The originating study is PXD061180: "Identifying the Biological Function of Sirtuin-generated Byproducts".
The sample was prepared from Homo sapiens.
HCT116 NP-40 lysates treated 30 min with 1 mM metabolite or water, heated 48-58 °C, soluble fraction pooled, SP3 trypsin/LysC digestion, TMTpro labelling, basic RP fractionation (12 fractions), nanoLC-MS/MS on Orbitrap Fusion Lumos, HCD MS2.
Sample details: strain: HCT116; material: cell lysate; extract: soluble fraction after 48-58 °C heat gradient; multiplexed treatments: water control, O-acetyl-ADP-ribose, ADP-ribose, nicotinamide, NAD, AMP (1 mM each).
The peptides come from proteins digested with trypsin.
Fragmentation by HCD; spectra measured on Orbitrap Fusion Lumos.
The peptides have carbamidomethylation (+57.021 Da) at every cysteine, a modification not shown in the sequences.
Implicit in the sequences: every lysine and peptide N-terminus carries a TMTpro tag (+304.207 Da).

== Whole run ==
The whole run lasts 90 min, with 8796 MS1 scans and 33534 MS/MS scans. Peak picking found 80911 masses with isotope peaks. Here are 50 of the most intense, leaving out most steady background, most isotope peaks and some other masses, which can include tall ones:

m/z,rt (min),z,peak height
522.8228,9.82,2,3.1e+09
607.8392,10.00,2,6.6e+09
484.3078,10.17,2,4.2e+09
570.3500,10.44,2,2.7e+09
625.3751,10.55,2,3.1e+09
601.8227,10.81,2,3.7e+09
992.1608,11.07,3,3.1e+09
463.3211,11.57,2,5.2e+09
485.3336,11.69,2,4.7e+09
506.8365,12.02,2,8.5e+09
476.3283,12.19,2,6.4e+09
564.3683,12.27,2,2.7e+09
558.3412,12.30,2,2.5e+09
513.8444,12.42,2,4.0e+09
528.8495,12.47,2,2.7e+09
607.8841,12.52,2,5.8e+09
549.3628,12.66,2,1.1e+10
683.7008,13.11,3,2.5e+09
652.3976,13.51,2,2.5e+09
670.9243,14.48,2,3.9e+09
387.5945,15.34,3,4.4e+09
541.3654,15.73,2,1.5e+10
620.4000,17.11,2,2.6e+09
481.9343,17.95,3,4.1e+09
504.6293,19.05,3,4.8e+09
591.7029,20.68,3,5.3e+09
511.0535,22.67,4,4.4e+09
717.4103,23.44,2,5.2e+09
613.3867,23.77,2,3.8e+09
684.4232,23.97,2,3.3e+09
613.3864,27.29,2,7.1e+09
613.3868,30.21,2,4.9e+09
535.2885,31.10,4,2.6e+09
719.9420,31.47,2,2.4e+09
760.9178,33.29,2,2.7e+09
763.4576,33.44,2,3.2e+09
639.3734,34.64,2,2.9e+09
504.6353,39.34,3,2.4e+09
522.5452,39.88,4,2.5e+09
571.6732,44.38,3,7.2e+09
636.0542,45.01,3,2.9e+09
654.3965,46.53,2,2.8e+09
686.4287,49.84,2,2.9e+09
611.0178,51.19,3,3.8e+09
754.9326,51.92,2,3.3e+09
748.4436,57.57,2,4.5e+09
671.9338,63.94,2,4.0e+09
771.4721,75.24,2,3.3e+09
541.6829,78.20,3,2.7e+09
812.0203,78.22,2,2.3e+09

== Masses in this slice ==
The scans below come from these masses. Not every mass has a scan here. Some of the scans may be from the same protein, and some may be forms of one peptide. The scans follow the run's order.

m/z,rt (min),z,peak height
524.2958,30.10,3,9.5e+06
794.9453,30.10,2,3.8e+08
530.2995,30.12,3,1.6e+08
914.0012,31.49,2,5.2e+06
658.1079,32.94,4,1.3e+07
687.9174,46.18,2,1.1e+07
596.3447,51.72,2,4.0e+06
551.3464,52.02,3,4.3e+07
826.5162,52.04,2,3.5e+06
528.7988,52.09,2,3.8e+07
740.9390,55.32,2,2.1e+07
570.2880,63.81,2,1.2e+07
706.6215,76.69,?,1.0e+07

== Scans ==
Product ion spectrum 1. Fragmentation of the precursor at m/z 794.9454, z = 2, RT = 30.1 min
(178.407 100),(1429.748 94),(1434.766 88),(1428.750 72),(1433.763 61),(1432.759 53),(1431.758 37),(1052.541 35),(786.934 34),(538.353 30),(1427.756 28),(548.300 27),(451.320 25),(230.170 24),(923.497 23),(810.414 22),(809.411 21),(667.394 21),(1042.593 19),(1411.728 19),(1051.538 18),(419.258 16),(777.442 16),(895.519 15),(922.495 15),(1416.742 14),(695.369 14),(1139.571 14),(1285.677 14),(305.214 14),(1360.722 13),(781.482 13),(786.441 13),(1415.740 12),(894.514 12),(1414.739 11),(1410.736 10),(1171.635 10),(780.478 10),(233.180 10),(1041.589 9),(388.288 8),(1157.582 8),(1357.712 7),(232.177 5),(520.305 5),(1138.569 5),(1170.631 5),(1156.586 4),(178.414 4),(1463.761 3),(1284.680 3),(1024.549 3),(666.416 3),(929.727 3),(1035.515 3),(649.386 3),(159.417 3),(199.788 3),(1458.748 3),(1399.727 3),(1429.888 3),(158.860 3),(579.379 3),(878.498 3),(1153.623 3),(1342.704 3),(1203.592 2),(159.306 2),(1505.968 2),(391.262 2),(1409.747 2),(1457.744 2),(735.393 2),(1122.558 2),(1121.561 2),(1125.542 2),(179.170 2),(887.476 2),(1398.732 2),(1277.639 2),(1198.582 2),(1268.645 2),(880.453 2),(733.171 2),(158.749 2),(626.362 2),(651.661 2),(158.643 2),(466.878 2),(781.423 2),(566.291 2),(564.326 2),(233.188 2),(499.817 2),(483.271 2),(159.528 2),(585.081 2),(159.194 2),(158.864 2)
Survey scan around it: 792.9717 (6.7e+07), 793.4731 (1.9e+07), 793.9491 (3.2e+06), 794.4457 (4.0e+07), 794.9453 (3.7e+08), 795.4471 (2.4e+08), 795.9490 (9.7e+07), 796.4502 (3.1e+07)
Top hit: NEFNLESK
Confidence: 99%
Source protein: Ras-related protein Rab-11B (RAB11B, Q15907) (or a close relative)
Matched peaks: 451.320 (y_1) | 538.353 (y_2) | 667.394 (y_3) | 780.478 (y_4) | 894.514 (y_5) | 1041.589 (y_6) | 1170.631 (y_7) | 419.258 (b_1) | 548.300 (b_2) | 695.369 (b_3) | 809.411 (b_4) | 922.495 (b_5) | 1051.538 (b_6) | 1138.569 (b_7) | 649.386 (y_3-H2O) | 391.262 (a_1) | 520.305 (a_2) | 305.214 (cleaved tag)

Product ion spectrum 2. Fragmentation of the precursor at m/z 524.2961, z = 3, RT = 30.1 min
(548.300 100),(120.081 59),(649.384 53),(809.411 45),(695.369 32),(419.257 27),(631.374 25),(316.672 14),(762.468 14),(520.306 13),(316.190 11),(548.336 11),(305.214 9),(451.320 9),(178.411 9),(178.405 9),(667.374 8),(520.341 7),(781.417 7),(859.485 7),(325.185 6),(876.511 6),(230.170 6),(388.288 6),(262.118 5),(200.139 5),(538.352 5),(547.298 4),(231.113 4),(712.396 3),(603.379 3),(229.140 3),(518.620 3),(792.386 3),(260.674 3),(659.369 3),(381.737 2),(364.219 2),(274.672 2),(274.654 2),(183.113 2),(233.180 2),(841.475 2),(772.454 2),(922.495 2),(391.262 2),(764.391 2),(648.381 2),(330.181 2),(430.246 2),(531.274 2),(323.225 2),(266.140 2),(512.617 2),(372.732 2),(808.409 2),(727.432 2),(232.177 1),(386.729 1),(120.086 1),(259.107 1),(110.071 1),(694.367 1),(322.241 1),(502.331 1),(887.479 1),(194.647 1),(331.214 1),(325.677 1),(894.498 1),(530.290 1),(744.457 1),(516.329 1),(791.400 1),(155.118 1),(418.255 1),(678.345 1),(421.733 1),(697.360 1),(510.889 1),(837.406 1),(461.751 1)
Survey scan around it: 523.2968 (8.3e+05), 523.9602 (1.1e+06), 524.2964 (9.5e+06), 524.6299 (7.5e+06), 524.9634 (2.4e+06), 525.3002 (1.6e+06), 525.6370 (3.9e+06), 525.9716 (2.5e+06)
Against scan 1, this peptide measures about 18.01 Da lighter. Recurring here: scan 1's b_1, b_2, b_3, b_4, b_5 and y_1. Moved by the same mass: scan 1's y_2 to 520.341, y_3 to 649.384, y_4 to 762.468, y_5 to 876.511.
Top hit: NEFNLES[-18.0106]K
Confidence: 75%
Alternatives: NEFNLE[-18.0106]SK (15%)
Too few site-determining ions to place the modification firmly.
Source protein: Ras-related protein Rab-11B (RAB11B, Q15907) (or a close relative)
Matched peaks under the best match: 451.320 (y_1) | 520.341 (y_2) | 260.674 (y_2++) | 649.384 (y_3) | 762.468 (y_4) | 381.737 (y_4++) | 876.511 (y_5) | 419.257 (b_1) | 548.300 (b_2) | 695.369 (b_3) | 809.411 (b_4) | 922.495 (b_5) | 502.331 (y_2-H2O) | 631.374 (y_3-H2O) | 316.190 (y_3-H2O++) | 744.457 (y_4-H2O) | 372.732 (y_4-H2O++) | 859.485 (y_5-NH3) | 430.246 (y_5-NH3++) | 530.290 (b_2-H2O) | 531.274 (b_2-NH3) | 678.345 (b_3-NH3) | 791.400 (b_4-H2O) | 792.386 (b_4-NH3) | 391.262 (a_1) | 520.306 (a_2) | 667.374 (a_3) | 781.417 (a_4) | 894.498 (a_5) | 518.620 (p-NH3+++) | 262.118 (int(FN)) | 120.081 (immonium F) | 305.214 (cleaved tag)

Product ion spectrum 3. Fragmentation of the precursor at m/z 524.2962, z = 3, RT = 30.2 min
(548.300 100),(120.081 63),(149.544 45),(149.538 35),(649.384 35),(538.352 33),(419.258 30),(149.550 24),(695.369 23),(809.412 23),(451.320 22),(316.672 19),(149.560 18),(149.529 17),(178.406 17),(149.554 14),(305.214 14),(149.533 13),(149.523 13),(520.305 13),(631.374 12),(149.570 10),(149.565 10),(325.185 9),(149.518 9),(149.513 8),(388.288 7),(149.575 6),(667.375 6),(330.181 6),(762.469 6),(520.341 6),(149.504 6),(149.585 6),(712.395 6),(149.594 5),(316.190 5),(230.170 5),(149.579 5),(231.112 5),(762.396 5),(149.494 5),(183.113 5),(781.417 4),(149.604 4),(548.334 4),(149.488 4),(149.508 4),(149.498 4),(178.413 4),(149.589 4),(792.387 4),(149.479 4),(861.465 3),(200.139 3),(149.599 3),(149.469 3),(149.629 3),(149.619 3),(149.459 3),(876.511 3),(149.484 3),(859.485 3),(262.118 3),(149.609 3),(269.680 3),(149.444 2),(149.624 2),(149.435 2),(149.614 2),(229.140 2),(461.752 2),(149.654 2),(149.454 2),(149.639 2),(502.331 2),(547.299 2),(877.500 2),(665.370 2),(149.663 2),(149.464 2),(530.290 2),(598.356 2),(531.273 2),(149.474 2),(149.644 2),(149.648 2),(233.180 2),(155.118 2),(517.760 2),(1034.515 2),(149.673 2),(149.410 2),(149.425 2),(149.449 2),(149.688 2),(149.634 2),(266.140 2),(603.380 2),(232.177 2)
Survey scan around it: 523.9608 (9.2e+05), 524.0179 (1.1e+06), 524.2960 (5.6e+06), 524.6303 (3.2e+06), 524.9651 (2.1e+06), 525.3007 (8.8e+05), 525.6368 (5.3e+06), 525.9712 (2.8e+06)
Relative to scan 1, this peptide measures about 18.01 Da lighter. Recurring here: scan 1's b_1, b_2, b_3, b_4, y_1 and y_2. Moved by the same mass: scan 1's y_3 to 649.384, y_4 to 762.469, y_5 to 876.511.
Top hit: NEFNLE[-18.0106]SK
Confidence: 80%
Alternatives: NEFNLES[-18.0106]K (10%)
Too few site-determining ions to place the modification firmly.
Source protein: Ras-related protein Rab-11B (RAB11B, Q15907) (or a close relative)
Matched peaks under the best match: 451.320 (y_1) | 538.352 (y_2) | 269.680 (y_2++) | 649.384 (y_3) | 762.469 (y_4) | 876.511 (y_5) | 419.258 (b_1) | 548.300 (b_2) | 695.369 (b_3) | 809.412 (b_4) | 520.341 (y_2-H2O) | 631.374 (y_3-H2O) | 316.190 (y_3-H2O++) | 859.485 (y_5-NH3) | 530.290 (b_2-H2O) | 531.273 (b_2-NH3) | 792.387 (b_4-NH3) | 520.305 (a_2) | 667.375 (a_3) | 781.417 (a_4) | 262.118 (int(FN)) | 120.081 (immonium F) | 305.214 (cleaved tag)

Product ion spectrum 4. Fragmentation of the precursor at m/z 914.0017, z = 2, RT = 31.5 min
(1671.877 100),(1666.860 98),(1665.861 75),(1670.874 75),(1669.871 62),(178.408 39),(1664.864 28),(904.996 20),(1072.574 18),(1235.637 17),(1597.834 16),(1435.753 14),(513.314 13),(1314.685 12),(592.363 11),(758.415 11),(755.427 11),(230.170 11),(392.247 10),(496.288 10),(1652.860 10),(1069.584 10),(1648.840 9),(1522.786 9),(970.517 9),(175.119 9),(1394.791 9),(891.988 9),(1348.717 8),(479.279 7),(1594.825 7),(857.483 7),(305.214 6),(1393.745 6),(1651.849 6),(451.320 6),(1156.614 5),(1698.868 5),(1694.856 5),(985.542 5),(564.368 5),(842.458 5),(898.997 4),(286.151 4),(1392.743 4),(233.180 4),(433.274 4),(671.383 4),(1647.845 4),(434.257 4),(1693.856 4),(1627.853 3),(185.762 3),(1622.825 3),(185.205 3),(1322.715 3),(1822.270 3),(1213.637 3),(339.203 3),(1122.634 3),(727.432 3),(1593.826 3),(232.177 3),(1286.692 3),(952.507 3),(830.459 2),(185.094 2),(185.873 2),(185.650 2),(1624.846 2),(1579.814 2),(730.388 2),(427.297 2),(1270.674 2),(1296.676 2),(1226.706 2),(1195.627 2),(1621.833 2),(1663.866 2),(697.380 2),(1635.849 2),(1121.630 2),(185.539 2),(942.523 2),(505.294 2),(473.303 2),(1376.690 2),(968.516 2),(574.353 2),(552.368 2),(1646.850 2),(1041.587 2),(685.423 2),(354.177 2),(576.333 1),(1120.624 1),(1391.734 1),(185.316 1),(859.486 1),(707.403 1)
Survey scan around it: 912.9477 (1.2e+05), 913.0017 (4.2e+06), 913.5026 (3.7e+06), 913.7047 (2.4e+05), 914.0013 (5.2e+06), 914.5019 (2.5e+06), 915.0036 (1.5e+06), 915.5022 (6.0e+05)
Top hit: SSLYSQVSGTPLQR
Confidence: 99%
Source protein: Protein ITPRID2 (ITPRID2, P28290)
Matched peaks: 175.119 (y_1) | 513.314 (y_4) | 671.383 (y_6) | 758.415 (y_7) | 857.483 (y_8) | 985.542 (y_9) | 1072.574 (y_10) | 1235.637 (y_11) | 1348.717 (y_12) | 1435.753 (y_13) | 392.247 (b_1) | 479.279 (b_2) | 592.363 (b_3) | 755.427 (b_4) | 842.458 (b_5) | 970.517 (b_6) | 1069.584 (b_7) | 1156.614 (b_8) | 1213.637 (b_9) | 1314.685 (b_10) | 286.151 (y_2-NH3) | 496.288 (y_4-NH3) | 968.516 (y_9-NH3) | 574.353 (b_3-H2O) | 952.507 (b_6-H2O) | 1195.627 (b_9-H2O) | 1296.676 (b_10-H2O) | 1635.849 (b_13-NH3) | 564.368 (a_3) | 727.432 (a_4) | 942.523 (a_6) | 1041.587 (a_7) | 1286.692 (a_10) | 904.996 (p-H2O++) | 339.203 (int(PLQ)) | 305.214 (cleaved tag)

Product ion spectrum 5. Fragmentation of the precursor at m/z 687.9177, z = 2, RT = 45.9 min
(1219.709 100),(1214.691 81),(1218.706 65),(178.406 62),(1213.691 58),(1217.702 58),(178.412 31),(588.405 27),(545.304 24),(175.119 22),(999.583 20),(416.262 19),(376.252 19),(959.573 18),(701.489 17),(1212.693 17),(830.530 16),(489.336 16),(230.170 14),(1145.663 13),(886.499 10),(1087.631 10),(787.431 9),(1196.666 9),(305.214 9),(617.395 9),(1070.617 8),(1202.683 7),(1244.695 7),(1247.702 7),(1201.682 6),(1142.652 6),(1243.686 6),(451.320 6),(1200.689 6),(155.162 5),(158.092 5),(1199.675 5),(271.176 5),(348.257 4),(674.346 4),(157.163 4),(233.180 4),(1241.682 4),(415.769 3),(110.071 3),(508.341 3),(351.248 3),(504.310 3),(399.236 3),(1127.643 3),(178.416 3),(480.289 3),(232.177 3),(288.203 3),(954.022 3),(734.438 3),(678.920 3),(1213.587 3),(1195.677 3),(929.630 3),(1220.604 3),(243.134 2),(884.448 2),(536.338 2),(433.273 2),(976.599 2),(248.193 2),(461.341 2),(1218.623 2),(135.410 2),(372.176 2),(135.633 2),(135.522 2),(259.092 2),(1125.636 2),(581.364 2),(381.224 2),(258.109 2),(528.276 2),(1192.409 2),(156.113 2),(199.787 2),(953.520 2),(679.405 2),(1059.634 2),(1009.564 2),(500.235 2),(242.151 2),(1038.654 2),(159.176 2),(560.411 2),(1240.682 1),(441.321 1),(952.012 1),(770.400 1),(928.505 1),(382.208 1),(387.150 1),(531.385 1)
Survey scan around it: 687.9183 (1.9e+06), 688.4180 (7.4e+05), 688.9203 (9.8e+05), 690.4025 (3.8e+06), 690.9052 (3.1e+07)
Top hit: LLGLEEQLR
Confidence: 99%
Source protein: Protein ITPRID2 (ITPRID2, P28290)
Matched peaks: 175.119 (y_1) | 288.203 (y_2) | 416.262 (y_3) | 545.304 (y_4) | 674.346 (y_5) | 787.431 (y_6) | 531.385 (b_2) | 588.405 (b_3) | 701.489 (b_4) | 830.530 (b_5) | 959.573 (b_6) | 1087.631 (b_7) | 158.092 (y_1-NH3) | 271.176 (y_2-NH3) | 399.236 (y_3-NH3) | 528.276 (y_4-NH3) | 770.400 (y_6-NH3) | 560.411 (a_3) | 1059.634 (a_7) | 679.405 (p-NH3++) | 372.176 (int(LEE)) | 387.150 (int(EEQ)) | 500.235 (int(LEEQ)) | 305.214 (cleaved tag)

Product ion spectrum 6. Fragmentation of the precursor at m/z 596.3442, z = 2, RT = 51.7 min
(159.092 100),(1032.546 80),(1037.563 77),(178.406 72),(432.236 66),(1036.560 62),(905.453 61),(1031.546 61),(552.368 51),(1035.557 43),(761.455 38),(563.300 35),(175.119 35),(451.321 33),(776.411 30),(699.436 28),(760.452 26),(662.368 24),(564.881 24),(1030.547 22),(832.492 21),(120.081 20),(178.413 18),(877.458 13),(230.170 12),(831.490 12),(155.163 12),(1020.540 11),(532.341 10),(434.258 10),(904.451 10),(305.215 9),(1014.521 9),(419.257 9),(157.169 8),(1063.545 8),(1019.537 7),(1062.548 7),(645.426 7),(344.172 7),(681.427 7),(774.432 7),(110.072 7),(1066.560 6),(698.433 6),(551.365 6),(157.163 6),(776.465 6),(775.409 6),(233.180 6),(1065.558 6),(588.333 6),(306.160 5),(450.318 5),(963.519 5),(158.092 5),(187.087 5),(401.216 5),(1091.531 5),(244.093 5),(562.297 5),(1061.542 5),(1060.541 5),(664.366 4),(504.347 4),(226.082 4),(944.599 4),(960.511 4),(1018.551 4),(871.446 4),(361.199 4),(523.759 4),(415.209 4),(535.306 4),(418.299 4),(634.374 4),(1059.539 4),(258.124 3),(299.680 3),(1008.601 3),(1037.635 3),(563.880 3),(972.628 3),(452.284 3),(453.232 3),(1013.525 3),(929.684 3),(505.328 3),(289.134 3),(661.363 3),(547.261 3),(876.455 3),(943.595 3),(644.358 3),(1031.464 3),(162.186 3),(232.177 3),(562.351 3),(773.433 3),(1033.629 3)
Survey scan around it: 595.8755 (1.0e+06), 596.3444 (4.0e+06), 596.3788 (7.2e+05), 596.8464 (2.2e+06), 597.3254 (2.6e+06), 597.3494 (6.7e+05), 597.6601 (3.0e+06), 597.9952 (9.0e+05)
Top hit: NLLDAWR
Confidence: 99%
Source protein: GATOR2 complex protein MIOS (MIOS, Q9NXC5) (or a close relative)
Matched peaks: 175.119 (y_1) | 361.199 (y_2) | 432.236 (y_3) | 547.261 (y_4) | 773.433 (y_6) | 419.257 (b_1) | 532.341 (b_2) | 645.426 (b_3) | 760.452 (b_4) | 831.490 (b_5) | 158.092 (y_1-NH3) | 344.172 (y_2-NH3) | 415.209 (y_3-NH3) | 504.347 (a_2) | 159.092 (immonium W) | 305.215 (cleaved tag)

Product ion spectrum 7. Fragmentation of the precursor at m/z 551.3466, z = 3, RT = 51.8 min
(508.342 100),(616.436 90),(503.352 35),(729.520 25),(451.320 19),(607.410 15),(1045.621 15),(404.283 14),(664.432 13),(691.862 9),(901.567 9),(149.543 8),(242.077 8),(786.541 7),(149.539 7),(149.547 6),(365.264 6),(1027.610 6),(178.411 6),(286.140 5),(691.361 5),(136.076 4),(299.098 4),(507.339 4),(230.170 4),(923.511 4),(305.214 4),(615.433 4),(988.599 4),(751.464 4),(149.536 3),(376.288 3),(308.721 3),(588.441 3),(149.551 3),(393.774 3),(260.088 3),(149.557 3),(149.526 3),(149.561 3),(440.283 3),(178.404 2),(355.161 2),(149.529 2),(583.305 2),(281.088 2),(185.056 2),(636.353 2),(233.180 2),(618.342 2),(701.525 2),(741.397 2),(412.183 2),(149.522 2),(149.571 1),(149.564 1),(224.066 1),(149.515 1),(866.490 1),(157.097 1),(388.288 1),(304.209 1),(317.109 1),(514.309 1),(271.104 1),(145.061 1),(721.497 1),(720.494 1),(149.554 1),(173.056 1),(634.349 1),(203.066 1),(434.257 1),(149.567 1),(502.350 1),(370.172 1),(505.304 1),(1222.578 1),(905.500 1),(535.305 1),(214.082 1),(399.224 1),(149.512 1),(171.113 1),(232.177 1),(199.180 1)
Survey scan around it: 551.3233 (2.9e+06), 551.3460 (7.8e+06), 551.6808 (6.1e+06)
Top hit: VVLIGDSGVGK
Confidence: 99%
Source protein: Ras-related protein Rab-11B (RAB11B, Q15907) (or a close relative)
Matched peaks: 451.320 (y_1) | 508.342 (y_2) | 607.410 (y_3) | 304.209 (y_3++) | 664.432 (y_4) | 751.464 (y_5) | 866.490 (y_6) | 923.511 (y_7) | 404.283 (b_1) | 503.352 (b_2) | 616.436 (b_3) | 729.520 (b_4) | 786.541 (b_5) | 901.567 (b_6) | 988.599 (b_7) | 1045.621 (b_8) | 905.500 (y_7-H2O) | 1027.610 (b_8-H2O) | 376.288 (a_1) | 588.441 (a_3) | 701.525 (a_4) | 145.061 (int(SG)) | 157.097 (int(GV)) | 171.113 (int(IG)) | 173.056 (int(GD)) | 185.056 (int(DS-H2O)) | 203.066 (int(DS)) | 242.077 (int(GDS-H2O)) | 260.088 (int(GDS)) | 286.140 (int(IGD)) | 317.109 (int(GDSG)) | 399.224 (int(LIGD)) | 305.214 (cleaved tag)

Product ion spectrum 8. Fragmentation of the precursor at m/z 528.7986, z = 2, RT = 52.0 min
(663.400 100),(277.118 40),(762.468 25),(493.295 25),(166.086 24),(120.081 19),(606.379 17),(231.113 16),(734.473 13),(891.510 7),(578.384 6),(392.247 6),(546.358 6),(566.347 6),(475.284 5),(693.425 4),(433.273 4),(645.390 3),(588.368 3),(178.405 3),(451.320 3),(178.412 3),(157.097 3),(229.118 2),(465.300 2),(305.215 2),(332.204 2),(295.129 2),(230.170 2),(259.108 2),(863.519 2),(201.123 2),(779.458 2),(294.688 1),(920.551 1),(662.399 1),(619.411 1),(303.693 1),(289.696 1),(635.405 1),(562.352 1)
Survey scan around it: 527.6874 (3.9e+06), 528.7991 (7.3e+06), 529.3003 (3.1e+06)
Top hit: STIGVEF
Confidence: 99%
Source protein: Ras-related protein Rab-11B (RAB11B, Q15907) (or a close relative)
Matched peaks: 166.086 (y_1) | 295.129 (y_2) | 392.247 (b_1) | 493.295 (b_2) | 606.379 (b_3) | 663.400 (b_4) | 762.468 (b_5) | 891.510 (b_6) | 277.118 (y_2-H2O) | 475.284 (b_2-H2O) | 588.368 (b_3-H2O) | 645.390 (b_4-H2O) | 465.300 (a_2) | 578.384 (a_3) | 635.405 (a_4) | 734.473 (a_5) | 863.519 (a_6) | 157.097 (int(GV)) | 201.123 (int(VE-CO)) | 229.118 (int(VE)) | 120.081 (immonium F) | 305.215 (cleaved tag)

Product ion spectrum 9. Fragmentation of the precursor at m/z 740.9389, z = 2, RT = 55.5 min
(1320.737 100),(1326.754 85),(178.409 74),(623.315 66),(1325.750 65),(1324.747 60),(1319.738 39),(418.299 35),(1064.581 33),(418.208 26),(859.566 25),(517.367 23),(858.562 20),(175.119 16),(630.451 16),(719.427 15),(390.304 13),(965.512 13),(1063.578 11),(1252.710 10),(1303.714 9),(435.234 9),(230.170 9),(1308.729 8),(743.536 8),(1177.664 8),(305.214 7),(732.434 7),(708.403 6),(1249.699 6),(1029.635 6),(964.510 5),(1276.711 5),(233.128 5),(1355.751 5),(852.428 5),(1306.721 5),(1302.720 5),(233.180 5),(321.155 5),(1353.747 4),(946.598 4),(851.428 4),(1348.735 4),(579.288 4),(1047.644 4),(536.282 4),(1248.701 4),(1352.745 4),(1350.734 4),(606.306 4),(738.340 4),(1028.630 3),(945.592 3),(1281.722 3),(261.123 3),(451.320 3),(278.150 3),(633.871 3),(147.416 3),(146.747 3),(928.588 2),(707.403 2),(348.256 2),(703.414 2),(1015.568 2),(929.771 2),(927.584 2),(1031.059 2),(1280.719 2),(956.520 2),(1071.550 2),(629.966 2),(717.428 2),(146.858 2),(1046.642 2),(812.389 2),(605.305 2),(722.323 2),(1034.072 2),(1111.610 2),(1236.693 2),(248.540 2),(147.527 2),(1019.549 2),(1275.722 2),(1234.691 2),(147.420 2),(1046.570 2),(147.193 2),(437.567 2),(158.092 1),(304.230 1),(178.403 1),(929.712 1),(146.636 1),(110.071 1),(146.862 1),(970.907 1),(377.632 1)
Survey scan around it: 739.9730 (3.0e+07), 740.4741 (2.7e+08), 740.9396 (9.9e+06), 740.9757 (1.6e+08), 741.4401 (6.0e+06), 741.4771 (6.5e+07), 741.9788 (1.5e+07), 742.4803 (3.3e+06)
Top hit: IVLIDSTPYR
Confidence: 99%
Source protein: Small ribosomal subunit protein eS8 (RPS8, P62241)
Matched peaks: 175.119 (y_1) | 435.234 (y_3) | 536.282 (y_4) | 623.315 (y_5) | 738.340 (y_6) | 851.428 (y_7) | 964.510 (y_8) | 1063.578 (y_9) | 418.299 (b_1) | 517.367 (b_2) | 630.451 (b_3) | 743.536 (b_4) | 858.562 (b_5) | 945.592 (b_6) | 1046.642 (b_7) | 158.092 (y_1-NH3) | 321.155 (y_2-NH3) | 418.208 (y_3-NH3) | 605.305 (y_5-H2O) | 927.584 (b_6-H2O) | 1028.630 (b_7-H2O) | 390.304 (a_1) | 305.214 (cleaved tag) | 928.588 (b_6-H2O iso1)

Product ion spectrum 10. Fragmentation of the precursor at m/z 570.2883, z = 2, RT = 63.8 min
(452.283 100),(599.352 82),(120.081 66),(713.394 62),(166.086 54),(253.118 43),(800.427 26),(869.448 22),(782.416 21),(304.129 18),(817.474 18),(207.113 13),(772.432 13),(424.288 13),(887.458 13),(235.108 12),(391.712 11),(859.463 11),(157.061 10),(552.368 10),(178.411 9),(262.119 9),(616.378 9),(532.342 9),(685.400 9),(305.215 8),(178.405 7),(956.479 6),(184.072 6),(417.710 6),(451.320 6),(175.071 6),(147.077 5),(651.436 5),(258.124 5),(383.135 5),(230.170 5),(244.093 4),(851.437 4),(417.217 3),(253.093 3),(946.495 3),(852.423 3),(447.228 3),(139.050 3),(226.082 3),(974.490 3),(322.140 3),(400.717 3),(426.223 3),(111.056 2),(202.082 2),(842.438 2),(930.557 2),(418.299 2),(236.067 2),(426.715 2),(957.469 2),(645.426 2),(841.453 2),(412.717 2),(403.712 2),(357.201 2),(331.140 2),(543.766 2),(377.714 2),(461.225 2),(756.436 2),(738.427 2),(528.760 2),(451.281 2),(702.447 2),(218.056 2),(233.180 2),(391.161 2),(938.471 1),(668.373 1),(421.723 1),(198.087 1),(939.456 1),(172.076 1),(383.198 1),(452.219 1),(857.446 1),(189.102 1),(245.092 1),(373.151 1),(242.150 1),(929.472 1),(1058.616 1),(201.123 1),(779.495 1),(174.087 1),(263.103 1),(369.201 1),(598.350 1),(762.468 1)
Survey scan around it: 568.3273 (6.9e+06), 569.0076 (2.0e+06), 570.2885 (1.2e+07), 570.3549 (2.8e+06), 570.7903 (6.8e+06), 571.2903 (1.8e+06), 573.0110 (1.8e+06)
Top hit: FFNSSSF
Confidence: 99%
Source protein: Protein ITPRID2 (ITPRID2, P28290)
Matched peaks: 166.086 (y_1) | 253.118 (y_2) | 452.283 (b_1) | 599.352 (b_2) | 713.394 (b_3) | 800.427 (b_4) | 887.458 (b_5) | 974.490 (b_6) | 235.108 (y_2-H2O) | 322.140 (y_3-H2O) | 782.416 (b_4-H2O) | 869.448 (b_5-H2O) | 956.479 (b_6-H2O) | 957.469 (b_6-NH3) | 424.288 (a_1) | 685.400 (a_3) | 772.432 (a_4) | 859.463 (a_5) | 946.495 (a_6) | 147.077 (int(SS-CO)) | 157.061 (int(SS-H2O)) | 174.087 (int(NS-CO)) | 175.071 (int(SS)) | 184.072 (int(NS-H2O)) | 202.082 (int(NS)) | 262.119 (int(FN)) | 120.081 (immonium F) | 305.215 (cleaved tag)

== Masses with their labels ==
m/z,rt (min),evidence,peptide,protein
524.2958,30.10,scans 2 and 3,NEFNLE[-18.0106]SK (site uncertain),RAB11B (or a close relative)
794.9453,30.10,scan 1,NEFNLESK,RAB11B (or a close relative)
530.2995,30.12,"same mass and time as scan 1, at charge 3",NEFNLESK,RAB11B (or a close relative)
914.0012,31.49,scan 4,SSLYSQVSGTPLQR,ITPRID2
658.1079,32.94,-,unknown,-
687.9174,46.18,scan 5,LLGLEEQLR,ITPRID2
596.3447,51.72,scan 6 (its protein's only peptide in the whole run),NLLDAWR,MIOS (or a close relative) (rests on one peptide)
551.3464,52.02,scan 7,VVLIGDSGVGK,RAB11B (or a close relative)
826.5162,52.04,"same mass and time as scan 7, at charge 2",VVLIGDSGVGK,RAB11B (or a close relative)
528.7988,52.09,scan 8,STIGVEF,RAB11B (or a close relative)
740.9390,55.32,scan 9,IVLIDSTPYR,RPS8
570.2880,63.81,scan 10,FFNSSSF,ITPRID2
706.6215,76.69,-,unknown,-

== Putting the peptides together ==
- Scans 1, 2, 3, 7 and 8: 3 peptides of Ras-related protein Rab-11B (RAB11B, Q15907). These scans cover residues 14-24 and 34-48 of its 218 residues. Each could also come from a close relative.
- Scans 4, 5 and 10: 3 peptides of Protein ITPRID2 (ITPRID2, P28290). These scans cover residues 204-210, 254-267 and 1026-1034 of its 1259 residues.